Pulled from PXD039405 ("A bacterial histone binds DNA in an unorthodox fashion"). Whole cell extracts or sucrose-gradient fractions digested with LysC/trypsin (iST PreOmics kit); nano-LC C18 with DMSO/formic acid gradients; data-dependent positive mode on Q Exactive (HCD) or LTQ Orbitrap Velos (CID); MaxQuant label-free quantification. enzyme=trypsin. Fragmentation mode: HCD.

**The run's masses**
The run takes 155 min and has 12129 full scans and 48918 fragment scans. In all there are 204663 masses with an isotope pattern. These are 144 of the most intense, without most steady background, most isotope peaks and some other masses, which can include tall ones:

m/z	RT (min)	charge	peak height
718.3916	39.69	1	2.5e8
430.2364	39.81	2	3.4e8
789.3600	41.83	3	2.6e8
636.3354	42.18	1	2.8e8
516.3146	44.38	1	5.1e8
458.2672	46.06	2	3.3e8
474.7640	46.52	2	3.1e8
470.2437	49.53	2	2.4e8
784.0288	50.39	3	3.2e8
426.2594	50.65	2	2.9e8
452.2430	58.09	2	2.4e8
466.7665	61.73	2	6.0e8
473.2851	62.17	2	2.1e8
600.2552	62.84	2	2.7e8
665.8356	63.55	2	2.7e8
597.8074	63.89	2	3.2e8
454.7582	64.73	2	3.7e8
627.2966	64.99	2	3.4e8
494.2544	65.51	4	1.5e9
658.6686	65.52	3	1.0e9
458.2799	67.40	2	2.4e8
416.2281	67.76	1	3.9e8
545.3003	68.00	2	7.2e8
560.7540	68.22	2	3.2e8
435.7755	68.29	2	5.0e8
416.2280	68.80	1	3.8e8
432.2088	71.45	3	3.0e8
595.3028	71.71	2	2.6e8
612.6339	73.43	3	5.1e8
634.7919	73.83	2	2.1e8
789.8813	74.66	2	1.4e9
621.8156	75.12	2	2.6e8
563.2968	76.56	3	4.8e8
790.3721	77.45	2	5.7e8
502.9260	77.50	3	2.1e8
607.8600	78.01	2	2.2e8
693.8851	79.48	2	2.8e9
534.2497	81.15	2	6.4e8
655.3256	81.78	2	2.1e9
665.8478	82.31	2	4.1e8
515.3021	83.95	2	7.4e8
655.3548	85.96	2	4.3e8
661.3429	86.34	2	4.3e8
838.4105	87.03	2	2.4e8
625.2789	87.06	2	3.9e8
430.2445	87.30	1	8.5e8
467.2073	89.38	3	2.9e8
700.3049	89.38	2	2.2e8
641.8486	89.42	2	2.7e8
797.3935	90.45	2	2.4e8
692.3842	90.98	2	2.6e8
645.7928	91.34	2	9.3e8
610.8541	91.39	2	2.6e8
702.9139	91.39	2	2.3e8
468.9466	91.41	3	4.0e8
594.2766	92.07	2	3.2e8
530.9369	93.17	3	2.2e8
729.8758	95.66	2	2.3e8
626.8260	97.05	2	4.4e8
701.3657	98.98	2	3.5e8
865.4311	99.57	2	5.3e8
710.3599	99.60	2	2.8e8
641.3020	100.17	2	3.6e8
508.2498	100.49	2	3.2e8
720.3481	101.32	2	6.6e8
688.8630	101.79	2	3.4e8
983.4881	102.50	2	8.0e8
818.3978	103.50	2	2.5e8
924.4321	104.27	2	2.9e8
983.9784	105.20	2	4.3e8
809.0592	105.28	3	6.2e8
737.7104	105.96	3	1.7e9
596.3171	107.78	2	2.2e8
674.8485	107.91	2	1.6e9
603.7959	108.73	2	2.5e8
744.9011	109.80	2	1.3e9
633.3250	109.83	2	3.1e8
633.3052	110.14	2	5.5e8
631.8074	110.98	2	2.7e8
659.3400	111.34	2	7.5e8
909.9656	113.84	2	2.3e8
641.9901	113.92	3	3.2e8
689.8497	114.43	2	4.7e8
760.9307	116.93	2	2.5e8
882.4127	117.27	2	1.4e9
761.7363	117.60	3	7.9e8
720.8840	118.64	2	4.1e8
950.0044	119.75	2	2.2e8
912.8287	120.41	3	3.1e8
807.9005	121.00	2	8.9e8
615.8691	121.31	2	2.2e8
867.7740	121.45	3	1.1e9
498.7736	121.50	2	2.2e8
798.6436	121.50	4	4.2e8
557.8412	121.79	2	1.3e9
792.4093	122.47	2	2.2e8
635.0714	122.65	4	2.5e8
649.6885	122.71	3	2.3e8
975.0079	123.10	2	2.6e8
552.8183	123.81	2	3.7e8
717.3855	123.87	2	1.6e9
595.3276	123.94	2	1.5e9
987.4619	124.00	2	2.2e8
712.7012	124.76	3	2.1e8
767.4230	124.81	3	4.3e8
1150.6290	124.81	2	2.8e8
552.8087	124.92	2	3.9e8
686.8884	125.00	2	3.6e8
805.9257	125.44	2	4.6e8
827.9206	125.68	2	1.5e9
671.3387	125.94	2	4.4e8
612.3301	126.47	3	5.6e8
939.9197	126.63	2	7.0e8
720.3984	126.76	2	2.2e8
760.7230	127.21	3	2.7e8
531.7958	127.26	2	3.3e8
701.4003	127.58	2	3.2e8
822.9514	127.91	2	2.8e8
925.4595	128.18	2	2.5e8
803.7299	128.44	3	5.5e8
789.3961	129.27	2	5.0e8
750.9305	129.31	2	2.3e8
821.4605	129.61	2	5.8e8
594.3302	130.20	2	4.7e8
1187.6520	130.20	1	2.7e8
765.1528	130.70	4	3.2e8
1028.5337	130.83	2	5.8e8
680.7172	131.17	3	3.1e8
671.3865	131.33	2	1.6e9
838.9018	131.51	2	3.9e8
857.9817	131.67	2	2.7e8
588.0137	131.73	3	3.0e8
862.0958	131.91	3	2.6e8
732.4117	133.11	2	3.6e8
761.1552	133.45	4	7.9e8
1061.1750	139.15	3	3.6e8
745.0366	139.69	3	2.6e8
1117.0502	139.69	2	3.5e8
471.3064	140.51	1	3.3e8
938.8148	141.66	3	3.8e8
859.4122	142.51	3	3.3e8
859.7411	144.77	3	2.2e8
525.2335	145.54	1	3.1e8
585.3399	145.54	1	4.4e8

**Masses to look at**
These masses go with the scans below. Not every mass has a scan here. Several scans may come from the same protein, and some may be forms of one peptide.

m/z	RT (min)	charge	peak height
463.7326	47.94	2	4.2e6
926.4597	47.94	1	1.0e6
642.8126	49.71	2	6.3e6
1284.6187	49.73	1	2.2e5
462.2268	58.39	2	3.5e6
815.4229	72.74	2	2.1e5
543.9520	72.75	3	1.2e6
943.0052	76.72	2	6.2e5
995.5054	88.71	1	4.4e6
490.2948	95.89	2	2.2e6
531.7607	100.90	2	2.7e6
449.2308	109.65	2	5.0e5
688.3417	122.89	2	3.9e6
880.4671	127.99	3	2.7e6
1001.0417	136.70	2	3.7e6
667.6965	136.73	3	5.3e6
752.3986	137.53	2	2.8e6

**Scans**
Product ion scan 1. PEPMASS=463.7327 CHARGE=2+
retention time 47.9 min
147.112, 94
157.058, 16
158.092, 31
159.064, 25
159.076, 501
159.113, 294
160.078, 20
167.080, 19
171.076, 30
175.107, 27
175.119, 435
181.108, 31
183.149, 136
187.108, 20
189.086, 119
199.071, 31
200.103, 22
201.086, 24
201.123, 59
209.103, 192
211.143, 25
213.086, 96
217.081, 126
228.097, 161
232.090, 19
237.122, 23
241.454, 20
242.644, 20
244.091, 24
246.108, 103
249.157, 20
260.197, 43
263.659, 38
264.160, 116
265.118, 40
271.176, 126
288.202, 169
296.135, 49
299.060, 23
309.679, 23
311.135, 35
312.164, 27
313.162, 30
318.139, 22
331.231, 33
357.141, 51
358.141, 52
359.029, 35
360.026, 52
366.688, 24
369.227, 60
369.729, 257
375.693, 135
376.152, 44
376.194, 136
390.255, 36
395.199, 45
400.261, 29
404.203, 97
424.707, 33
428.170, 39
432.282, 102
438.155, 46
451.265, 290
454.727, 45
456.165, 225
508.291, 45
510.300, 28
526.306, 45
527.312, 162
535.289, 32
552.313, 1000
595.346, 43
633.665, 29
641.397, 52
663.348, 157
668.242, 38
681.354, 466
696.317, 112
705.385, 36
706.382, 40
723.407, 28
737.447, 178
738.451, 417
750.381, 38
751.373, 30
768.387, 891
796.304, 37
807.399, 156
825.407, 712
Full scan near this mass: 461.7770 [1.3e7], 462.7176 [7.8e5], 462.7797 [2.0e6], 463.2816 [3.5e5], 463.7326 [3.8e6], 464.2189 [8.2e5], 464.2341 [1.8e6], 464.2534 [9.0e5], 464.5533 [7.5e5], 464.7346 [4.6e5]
Fragment matches: y1-NH3 (158.092), b2 (159.076), b2+i (160.078), y1 (175.119), int SE-CO (189.086), int SE-H2O (199.071), int SE (217.081), b3-H2O (228.097), int TY-CO (237.122), b3 (246.108), int TY (265.118), y2-NH3 (271.176), y2 (288.202), b4-H2O (357.141), y6-H2O²⁺ (375.693), y7-H2O²⁺ (404.203), y3 (451.265), parent-H2O²⁺ (454.727), y4-NH3 (535.289), y4 (552.313), y5-H2O (663.348), y5 (681.354), y6-H2O (750.381), y6 (768.387), y7-H2O (807.399), y7 (825.407)
Peptide: TGSETYLR - 99%
Protein: Protein-glutamate methylesterase/protein-glutamine glutaminase (cheB, P62635)

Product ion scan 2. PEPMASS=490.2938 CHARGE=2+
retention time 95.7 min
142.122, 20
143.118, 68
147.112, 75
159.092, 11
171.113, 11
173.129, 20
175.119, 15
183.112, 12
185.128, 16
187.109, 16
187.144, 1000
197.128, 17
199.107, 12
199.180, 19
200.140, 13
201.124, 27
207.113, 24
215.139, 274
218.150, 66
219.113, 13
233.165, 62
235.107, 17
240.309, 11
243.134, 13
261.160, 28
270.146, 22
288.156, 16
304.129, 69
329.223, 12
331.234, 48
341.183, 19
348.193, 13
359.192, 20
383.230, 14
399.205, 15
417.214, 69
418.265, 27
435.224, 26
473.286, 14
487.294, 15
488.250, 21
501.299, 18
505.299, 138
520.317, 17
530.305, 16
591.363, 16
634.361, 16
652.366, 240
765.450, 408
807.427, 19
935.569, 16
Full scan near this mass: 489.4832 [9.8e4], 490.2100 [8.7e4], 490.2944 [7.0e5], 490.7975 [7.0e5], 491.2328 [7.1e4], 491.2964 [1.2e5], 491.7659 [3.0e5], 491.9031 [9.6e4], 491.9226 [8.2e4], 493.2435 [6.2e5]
Fragment matches: y1 (147.112), int LA (185.128), a2 (187.144), b2-H2O (197.128), y2-H2O (200.140), y2-NH3 (201.124), int FS-CO (207.113), b2 (215.139), y2 (218.150), int IF-CO (233.165), int FS (235.107), int IF (261.160), int SSL-H2O (270.146), int SSL (288.156), y3 (331.234), int IFS (348.193), int SSLA (359.192), y7²⁺ (383.230), y4 (418.265), int IFSS (435.224), y5 (505.299), y6-H2O (634.361), y6 (652.366), y7 (765.450)
Peptide: TIIFSSLAK - 99%
Protein: Protein-glutamate methylesterase/protein-glutamine glutaminase (cheB, P62635)

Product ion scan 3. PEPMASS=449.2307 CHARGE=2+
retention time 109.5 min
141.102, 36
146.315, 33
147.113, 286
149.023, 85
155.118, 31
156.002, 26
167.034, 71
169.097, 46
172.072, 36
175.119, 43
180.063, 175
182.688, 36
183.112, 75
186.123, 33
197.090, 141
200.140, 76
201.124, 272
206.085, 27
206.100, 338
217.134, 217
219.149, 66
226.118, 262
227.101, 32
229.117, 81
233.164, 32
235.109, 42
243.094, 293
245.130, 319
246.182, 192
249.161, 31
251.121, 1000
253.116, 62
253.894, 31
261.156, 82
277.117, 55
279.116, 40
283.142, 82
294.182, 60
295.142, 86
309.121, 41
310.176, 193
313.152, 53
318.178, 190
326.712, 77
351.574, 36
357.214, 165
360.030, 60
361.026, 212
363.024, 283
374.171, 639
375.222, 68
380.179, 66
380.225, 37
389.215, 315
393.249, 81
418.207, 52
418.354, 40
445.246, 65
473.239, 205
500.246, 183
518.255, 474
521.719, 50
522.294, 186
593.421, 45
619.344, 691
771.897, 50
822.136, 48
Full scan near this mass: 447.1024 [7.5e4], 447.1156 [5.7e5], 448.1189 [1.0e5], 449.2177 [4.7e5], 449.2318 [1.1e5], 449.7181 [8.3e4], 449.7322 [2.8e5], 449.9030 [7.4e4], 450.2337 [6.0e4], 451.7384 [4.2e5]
Fragment matches: y1 (147.113), y2 (246.182), a2 (251.121), b2 (279.116), y5²⁺ (310.176), y3-H2O (357.214), int PFE (374.171), y3 (375.222), int PFEV (473.239), y4 (522.294), y5 (619.344)
Peptide: MFPFEVK - 90%
Protein: Protein-glutamate methylesterase/protein-glutamine glutaminase (cheB, P62635)

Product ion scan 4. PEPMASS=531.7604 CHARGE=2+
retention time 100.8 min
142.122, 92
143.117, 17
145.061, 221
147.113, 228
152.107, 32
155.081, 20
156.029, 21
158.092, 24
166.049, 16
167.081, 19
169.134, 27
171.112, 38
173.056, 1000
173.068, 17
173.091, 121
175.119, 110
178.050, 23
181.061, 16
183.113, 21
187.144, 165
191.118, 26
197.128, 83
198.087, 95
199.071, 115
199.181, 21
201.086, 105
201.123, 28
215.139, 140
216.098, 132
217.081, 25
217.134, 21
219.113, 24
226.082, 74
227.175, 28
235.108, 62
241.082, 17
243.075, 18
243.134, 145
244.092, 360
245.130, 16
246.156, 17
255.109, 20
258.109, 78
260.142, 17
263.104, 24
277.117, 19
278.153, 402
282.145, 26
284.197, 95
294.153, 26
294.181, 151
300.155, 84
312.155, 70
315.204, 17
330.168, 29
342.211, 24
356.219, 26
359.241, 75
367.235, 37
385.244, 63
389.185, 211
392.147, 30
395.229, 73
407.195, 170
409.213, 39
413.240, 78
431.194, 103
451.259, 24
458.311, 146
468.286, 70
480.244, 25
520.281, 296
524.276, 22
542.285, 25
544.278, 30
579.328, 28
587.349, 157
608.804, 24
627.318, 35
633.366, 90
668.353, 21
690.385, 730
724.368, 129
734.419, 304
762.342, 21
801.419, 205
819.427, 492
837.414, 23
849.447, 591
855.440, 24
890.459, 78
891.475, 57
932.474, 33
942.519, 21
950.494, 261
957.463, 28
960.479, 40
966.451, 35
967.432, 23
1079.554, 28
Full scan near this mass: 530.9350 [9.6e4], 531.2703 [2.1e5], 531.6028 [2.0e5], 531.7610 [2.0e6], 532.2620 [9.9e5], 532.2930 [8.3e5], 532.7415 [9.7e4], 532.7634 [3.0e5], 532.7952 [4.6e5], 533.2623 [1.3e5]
Fragment matches: int GL-CO (143.117), a2 (145.061), y1 (147.113), int GL (171.112), b2 (173.056), int AE-CO (173.091), int LL-CO (199.181), int AE (201.086), a3 (216.098), b3-H2O (226.082), int LL (227.175), int LE (243.134), b3 (244.092), int GAE (258.109), y2-H2O (260.142), y2 (278.153), int EGL-H2O (282.145), int GLL (284.197), int EGL (300.155), int LLE (356.219), y3-H2O (389.185), y3 (407.195), int EGLL (413.240), y4 (520.281), y5 (633.366), y6 (690.385), y7-H2O (801.419), y7 (819.427), y8 (890.459)
Peptide: DGAEGLLEMK - 99%
Protein: Protein-glutamate methylesterase/protein-glutamine glutaminase (cheB, P62635)
Looks chimeric with: LTDFEVLAR/2 at m/z 532.29, with y1 (175.119), b2 (215.139), y2 (246.156), b3 (330.168), y3 (359.241), y4 (458.311), y5 (587.349), y6 (734.419), y7 (849.447), y8 (950.494)

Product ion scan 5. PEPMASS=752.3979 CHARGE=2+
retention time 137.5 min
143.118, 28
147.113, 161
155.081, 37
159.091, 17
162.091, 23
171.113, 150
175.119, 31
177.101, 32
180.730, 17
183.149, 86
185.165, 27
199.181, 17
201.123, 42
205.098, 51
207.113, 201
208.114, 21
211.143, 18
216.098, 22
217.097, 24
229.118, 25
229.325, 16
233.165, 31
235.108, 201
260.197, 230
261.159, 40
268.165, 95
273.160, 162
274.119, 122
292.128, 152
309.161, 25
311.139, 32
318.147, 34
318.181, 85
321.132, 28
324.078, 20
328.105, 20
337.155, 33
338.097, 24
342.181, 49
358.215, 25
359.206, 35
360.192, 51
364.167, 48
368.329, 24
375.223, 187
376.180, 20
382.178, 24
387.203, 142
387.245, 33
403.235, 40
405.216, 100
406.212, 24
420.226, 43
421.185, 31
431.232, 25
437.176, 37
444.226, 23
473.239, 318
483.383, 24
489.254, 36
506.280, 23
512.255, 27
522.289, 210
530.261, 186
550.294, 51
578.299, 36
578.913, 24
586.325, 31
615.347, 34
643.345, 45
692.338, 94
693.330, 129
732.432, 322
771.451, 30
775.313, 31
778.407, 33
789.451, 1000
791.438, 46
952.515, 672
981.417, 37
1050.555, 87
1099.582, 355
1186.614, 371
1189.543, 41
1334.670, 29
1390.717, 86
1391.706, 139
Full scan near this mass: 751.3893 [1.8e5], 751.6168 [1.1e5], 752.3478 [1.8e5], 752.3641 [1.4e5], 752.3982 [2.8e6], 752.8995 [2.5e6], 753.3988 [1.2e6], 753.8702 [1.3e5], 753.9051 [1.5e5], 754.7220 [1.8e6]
Fragment matches: a2 (143.118), y1 (147.113), int GP (155.081), b2 (171.113), int GF-CO (177.101), int PL-CO (183.149), int DI-CO (201.123), int GF (205.098), int FS-CO (207.113), int FS-CO+i (208.114), int PL (211.143), int FS-H2O (217.097), int DI (229.118), int LF-CO (233.165), int FS (235.108), y2 (260.197), int LF (261.159), int GPL (268.165), int GFS-H2O (274.119), int GFS (292.128), int FY (311.139), int YGP (318.147), b3 (318.181), int PLF (358.215), int FSF-H2O (364.167), y3 (375.223), int FSF (382.178), b4-H2O (387.203), b4 (405.216), int PLFD (473.239), y4 (522.289), y9²⁺ (550.294), int PLFDI (586.325), y6 (732.432), y7 (789.451), y8 (952.515), y9 (1099.582), y10 (1186.614)
Peptide: LGFSFYGPLFDIK - 99%
Protein: Acetyltransferase (Bd0335, Q6MQW7)

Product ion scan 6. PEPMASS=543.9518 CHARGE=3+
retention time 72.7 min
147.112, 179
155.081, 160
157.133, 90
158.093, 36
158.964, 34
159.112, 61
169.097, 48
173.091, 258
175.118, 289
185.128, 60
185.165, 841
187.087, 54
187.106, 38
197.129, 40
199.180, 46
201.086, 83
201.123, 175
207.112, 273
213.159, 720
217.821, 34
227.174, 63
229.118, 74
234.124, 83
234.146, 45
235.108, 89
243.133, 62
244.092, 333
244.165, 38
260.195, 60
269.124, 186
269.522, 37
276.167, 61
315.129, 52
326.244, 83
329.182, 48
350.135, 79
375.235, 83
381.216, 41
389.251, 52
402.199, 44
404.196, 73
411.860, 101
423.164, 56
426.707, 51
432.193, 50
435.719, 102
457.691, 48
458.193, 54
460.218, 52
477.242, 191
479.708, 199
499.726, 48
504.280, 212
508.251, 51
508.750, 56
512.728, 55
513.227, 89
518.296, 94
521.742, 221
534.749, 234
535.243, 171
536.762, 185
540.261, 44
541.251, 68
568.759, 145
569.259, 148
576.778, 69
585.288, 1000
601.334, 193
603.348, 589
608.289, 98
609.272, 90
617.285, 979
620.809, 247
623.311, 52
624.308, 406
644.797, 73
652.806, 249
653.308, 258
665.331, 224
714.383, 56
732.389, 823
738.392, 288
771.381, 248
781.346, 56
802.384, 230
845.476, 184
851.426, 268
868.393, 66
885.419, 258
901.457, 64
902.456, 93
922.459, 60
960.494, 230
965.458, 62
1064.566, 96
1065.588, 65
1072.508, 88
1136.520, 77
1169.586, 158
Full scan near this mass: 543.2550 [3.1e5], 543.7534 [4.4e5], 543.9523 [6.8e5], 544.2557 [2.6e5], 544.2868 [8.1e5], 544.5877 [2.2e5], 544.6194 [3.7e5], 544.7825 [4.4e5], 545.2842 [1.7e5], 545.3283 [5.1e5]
Fragment matches: y1-NH3 (158.093), y1 (175.118), a2 (185.165), b2 (213.159), int PGN (269.124), y2 (276.167), b3 (326.244), y3 (389.251), y8-CH4SO²⁺ (508.251), y8-CH4SO²⁺+i (508.750), y4 (518.296), y9-CH4SO²⁺ (536.762), y8²⁺ (540.261), y9²⁺ (568.759), y9²⁺+i (569.259), y10-CH4SO²⁺ (585.288), y5-CH4SO (601.334), y10-H2O²⁺ (608.289), y10²⁺ (617.285), y11-CH4SO²⁺ (620.809), y11²⁺ (652.806), y11²⁺+i (653.308), y5 (665.331), y6-CH4SO (738.392), y6 (802.384), y7-CH4SO (901.457), y7 (965.458), y9 (1136.520)
Peptide: VLIAPGNYHM(ox)EITR - 99%
Protein: Protein-glutamate methylesterase/protein-glutamine glutaminase (cheB, P62635)
Looks chimeric with: YADLQNFSK/2 at m/z 543.27, with y1 (147.112), y2 (234.146), b2 (235.108), b3 (350.135), y3 (381.216), y5 (623.311), y7 (851.426), y8 (922.459)

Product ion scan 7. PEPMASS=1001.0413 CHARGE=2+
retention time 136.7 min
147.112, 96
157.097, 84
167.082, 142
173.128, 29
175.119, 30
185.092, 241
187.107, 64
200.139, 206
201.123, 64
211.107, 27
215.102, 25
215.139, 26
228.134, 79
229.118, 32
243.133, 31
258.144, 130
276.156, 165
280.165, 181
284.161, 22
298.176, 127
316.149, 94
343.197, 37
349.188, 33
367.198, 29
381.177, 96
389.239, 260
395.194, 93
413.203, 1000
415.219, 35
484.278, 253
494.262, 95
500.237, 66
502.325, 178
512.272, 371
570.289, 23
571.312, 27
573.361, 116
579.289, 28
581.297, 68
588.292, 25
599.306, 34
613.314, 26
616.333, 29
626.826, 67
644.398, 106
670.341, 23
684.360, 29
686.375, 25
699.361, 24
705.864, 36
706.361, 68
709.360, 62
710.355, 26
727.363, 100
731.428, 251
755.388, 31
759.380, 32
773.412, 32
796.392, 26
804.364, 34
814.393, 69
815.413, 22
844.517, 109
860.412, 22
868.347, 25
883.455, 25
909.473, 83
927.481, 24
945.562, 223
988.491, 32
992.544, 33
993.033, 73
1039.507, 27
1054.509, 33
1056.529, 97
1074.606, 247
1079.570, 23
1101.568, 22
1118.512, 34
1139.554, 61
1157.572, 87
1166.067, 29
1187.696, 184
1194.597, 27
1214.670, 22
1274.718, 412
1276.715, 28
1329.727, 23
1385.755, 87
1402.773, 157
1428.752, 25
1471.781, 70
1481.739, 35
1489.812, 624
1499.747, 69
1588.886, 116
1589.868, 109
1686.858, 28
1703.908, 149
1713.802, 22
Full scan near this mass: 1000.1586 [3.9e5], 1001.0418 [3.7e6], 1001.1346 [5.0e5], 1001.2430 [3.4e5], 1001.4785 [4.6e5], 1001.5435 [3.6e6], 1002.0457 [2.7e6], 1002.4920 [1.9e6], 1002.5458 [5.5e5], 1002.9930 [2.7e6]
Fragment matches: y1 (147.112), a2 (157.097), b2-H2O (167.082), int SI-CO (173.128), b2 (185.092), int VS (187.107), int SI (201.123), int DV (215.102), int TL (215.139), int ID (229.118), int LE (243.133), y2-H2O (258.144), y2 (276.156), b3-H2O (280.165), b3 (298.176), int SID (316.149), int LSAA (343.197), y3 (389.239), b4-H2O (395.194), b4 (413.203), int SIDV (415.219), a5 (484.278), b5-H2O (494.262), y4 (502.325), b5 (512.272), a6 (571.312), y5 (573.361), b6-H2O (581.297), b6 (599.306), y6 (644.398), b7-H2O (709.360), b7 (727.363), y7 (731.428), b8-H2O (796.392), b8 (814.393), y8 (844.517), b9-H2O (909.473), b9 (927.481), y9 (945.562), b10-NH3 (1039.507), b10 (1056.529), y10 (1074.606), b11-H2O (1139.554), b11 (1157.572), y11 (1187.696), y12 (1274.718), y13-NH3 (1385.755), y13 (1402.773), y14-H2O (1471.781), b15-H2O (1481.739), y14 (1489.812), b15 (1499.747), y15 (1588.886), y16-NH3 (1686.858), y16 (1703.908)
Peptide: PSIDVSQSLETLSAAIIEK - 99%
Protein: Protein-glutamate methylesterase/protein-glutamine glutaminase (cheB, P62635)

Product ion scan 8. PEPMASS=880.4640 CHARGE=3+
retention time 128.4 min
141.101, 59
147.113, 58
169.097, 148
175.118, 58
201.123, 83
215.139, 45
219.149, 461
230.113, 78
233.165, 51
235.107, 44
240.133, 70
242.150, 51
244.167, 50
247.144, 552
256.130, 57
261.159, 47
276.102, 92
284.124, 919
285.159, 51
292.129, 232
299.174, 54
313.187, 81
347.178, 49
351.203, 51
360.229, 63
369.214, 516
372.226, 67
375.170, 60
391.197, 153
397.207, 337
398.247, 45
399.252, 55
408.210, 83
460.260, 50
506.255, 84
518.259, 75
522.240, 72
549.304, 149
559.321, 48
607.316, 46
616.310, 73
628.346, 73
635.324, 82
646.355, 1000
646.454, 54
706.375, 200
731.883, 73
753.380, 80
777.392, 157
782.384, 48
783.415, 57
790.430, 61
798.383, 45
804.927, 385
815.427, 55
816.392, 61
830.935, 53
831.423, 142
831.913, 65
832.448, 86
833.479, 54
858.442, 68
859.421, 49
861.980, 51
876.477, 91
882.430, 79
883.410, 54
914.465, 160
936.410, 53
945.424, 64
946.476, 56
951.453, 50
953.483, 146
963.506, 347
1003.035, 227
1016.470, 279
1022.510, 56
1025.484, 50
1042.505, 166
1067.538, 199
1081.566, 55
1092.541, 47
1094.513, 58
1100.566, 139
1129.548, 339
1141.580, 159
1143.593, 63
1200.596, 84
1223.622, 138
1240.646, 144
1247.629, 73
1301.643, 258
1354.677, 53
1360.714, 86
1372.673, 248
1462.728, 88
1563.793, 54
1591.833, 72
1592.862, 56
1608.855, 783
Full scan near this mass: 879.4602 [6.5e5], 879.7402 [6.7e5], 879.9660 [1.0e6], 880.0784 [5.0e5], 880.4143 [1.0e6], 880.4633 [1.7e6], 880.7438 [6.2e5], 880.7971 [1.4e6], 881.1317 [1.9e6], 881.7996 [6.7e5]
Fragment matches: y1 (147.113), a2 (219.149), b2 (247.144), int PGT (256.130), int SGM (276.102), int PAD (284.124), b3 (360.229), int IPGT (369.214), int PADI (397.207), y5 (549.304), y6-H2O (628.346), b6 (635.324), y6 (646.355), y7 (777.392), y15²⁺ (804.927), y8 (914.465), y19²⁺ (1003.035), y9-NH3 (1025.484), y9 (1042.505), y10 (1141.580), y11-NH3 (1223.622), y11 (1240.646), y15-NH3 (1591.833), y15 (1608.855)
Peptide: VFLSGMPADIPGTLVVQHMPPGFTK - 99%
Protein: Protein-glutamate methylesterase/protein-glutamine glutaminase (cheB, P62635)

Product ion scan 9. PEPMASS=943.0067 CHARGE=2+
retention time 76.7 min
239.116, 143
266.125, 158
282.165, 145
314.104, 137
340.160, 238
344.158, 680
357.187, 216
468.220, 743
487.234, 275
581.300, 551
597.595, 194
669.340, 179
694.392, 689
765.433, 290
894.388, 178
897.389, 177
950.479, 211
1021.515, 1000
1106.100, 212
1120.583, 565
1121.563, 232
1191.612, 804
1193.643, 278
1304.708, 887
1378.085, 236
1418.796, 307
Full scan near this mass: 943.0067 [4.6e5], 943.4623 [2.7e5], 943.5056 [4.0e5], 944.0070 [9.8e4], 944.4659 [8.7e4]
Fragment matches: int TH (239.116), int HQ (266.125), b3 (340.160), b4 (468.220), b5 (581.300), b6 (694.392), b7 (765.433), y10 (950.479), y11 (1021.515), y12 (1120.583), y13 (1191.612), y14 (1304.708)
Peptide: TTHQLLAVASSTGGTEALK - 45% / TTHQLIAVASSTGGTEALK - 45%
These differ only by I and L, which have the same mass.
Protein: Protein-glutamate methylesterase/protein-glutamine glutaminase (cheB, P62635)

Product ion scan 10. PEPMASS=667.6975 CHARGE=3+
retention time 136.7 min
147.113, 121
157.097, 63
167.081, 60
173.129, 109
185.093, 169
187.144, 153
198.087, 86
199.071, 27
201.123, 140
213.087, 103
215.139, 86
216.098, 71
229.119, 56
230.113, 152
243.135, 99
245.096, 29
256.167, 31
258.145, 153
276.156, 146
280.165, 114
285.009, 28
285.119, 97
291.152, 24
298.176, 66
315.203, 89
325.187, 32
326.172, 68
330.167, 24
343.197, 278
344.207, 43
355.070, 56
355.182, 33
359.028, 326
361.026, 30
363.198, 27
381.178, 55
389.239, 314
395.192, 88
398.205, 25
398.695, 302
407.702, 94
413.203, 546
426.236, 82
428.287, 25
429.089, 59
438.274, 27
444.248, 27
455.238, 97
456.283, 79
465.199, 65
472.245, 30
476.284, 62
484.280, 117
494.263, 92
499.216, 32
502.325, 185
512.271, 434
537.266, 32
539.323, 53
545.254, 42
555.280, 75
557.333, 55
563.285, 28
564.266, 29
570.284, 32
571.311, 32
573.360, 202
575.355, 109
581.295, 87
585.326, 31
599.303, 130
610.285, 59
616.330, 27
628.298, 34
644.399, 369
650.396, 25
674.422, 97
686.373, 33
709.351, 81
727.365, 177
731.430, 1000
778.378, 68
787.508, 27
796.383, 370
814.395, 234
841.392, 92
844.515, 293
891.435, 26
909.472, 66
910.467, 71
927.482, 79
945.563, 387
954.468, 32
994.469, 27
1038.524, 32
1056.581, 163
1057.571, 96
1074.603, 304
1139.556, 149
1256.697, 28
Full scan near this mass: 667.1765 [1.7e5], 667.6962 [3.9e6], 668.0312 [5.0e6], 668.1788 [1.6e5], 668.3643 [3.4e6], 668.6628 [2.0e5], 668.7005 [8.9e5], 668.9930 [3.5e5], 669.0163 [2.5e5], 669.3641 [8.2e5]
The same neutral mass as scan 7, at another charge and at about the same time. Shared peaks include scan 7's y3, y4, y5, y6, y7, y8, y9 and y10.
Fragment matches: y1 (147.113), a2 (157.097), b2-H2O (167.081), int SI-CO (173.129), b2 (185.093), int TL-CO (187.144), int SQ-H2O (198.087), int SI (201.123), int TL (215.139), int SQ (216.098), int ID (229.119), int SAA (230.113), int LE (243.135), int AAI (256.167), y2-H2O (258.145), y2 (276.156), b3-H2O (280.165), b3 (298.176), int SLE (330.167), int LSAA (343.197), y3 (389.239), b4-H2O (395.192), b4 (413.203), a5 (484.280), b5-H2O (494.263), y4 (502.325), b5 (512.271), a6 (571.311), y5 (573.360), b6-H2O (581.295), b6 (599.303), y6 (644.399), b7-H2O (709.351), b7 (727.365), y7 (731.430), b8-H2O (796.383), b8 (814.395), y8 (844.515), b9-H2O (909.472), b9 (927.482), y9 (945.563), y10-NH3 (1057.571), y10 (1074.603), b11-H2O (1139.556)
Peptide: PSIDVSQSLETLSAAIIEK - 99%
Protein: Protein-glutamate methylesterase/protein-glutamine glutaminase (cheB, P62635)

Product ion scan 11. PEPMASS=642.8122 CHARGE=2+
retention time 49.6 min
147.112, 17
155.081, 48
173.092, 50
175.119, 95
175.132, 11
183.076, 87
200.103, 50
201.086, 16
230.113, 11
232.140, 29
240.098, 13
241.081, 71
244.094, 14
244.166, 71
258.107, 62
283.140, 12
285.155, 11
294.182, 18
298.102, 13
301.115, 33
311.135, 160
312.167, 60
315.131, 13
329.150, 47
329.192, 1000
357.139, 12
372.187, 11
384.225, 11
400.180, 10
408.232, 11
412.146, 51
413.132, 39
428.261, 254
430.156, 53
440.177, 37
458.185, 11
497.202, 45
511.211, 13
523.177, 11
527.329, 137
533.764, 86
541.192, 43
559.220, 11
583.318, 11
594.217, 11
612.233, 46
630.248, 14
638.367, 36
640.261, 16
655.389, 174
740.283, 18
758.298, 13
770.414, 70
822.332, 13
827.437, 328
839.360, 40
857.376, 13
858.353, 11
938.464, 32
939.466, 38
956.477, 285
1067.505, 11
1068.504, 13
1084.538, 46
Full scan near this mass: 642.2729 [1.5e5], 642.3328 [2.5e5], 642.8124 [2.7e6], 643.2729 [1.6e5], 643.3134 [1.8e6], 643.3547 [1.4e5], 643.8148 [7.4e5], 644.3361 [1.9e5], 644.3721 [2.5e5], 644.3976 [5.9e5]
Fragment matches: int PG (155.081), a2 (173.092), y1 (175.119), b2-H2O (183.076), int AQ (200.103), b2 (201.086), int QE-CO (230.113), y2 (232.140), int QE-H2O (240.098), int DQ (244.094), int QE (258.107), int GDQ (301.115), b3-H2O (311.135), y3-NH3 (312.167), int QEG (315.131), y3 (329.192), int GDQV (400.180), y4 (428.261), int QEGD (430.156), b4-H2O (440.177), b4 (458.185), b5-H2O (497.202), y5 (527.329), y10-H2O²⁺ (533.764), y6-NH3 (638.367), y6 (655.389), b7-H2O (740.283), b7 (758.298), y7 (770.414), y8 (827.437), b8-H2O (839.360), y9-H2O (938.464), y9-H2O+i (939.466), y9 (956.477), y10-NH3 (1067.505), y10-NH3+i (1068.504), y10 (1084.538)
Peptide: EAQEGDQVVPGR - 99%
Protein: Protein-glutamate methylesterase/protein-glutamine glutaminase (cheB, P62635)

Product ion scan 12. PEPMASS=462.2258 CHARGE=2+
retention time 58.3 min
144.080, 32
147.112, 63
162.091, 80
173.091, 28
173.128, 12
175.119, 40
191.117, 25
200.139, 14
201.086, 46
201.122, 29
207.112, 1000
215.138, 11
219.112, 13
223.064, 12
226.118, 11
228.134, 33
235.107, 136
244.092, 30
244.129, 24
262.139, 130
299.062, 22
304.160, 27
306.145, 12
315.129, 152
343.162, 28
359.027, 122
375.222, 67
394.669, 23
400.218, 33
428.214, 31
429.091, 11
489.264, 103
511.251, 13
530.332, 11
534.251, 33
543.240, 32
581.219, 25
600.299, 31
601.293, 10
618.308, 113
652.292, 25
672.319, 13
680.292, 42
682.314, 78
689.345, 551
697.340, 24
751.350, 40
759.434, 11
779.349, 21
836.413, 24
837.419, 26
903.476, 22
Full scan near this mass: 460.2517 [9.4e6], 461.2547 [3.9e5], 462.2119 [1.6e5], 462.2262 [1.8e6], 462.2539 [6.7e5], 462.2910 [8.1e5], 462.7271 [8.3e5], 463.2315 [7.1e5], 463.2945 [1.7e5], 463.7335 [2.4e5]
Fragment matches: y1 (147.112), int AE-CO (173.091), int FA-CO (191.117), int NL-CO (200.139), int AE (201.086), a2 (207.112), int FA (219.112), int NL (228.134), b2 (235.107), int EN (244.092), y2-H2O (244.129), y2 (262.139), b3 (306.145), int AEN (315.129), int NLD (343.162), y3 (375.222), int AENL (428.214), y4 (489.264), y5-H2O (600.299), y5 (618.308), y6-NH3 (672.319), y6 (689.345), y7 (836.413), y7+i (837.419)
Peptide: SFAENLDK - 99%
Protein: Protein-glutamate methylesterase/protein-glutamine glutaminase (cheB, P62635)

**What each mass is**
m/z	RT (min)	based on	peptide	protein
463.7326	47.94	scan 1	TGSETYLR	cheB
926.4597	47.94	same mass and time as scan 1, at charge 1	TGSETYLR	cheB
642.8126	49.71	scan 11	EAQEGDQVVPGR	cheB
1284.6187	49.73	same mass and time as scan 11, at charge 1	EAQEGDQVVPGR	cheB
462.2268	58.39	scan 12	SFAENLDK	cheB
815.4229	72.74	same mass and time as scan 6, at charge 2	VLIAPGNYHM(ox)EITR	cheB
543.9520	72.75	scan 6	VLIAPGNYHM(ox)EITR	cheB
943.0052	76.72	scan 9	TTHQLLAVASSTGGTEALK (I or L uncertain)	cheB
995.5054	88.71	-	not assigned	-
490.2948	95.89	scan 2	TIIFSSLAK	cheB
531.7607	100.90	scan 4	DGAEGLLEMK	cheB
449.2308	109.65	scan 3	MFPFEVK	cheB
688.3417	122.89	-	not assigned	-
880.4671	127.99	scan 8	VFLSGMPADIPGTLVVQHMPPGFTK	cheB
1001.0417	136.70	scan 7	PSIDVSQSLETLSAAIIEK	cheB
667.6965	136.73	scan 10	PSIDVSQSLETLSAAIIEK	cheB
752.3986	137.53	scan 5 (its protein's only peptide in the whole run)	LGFSFYGPLFDIK	Acetyltransferase (Q6MQW7) (rests on one peptide)

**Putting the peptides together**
- Scans 1, 2, 3, 4, 6, 7, 8, 9, 10, 11 and 12: 10 peptides of Protein-glutamate methylesterase/protein-glutamine glutaminase (cheB, P62635). These scans cover residues 80-96, 109-127, 161-245 and 293-302 of its 354 residues.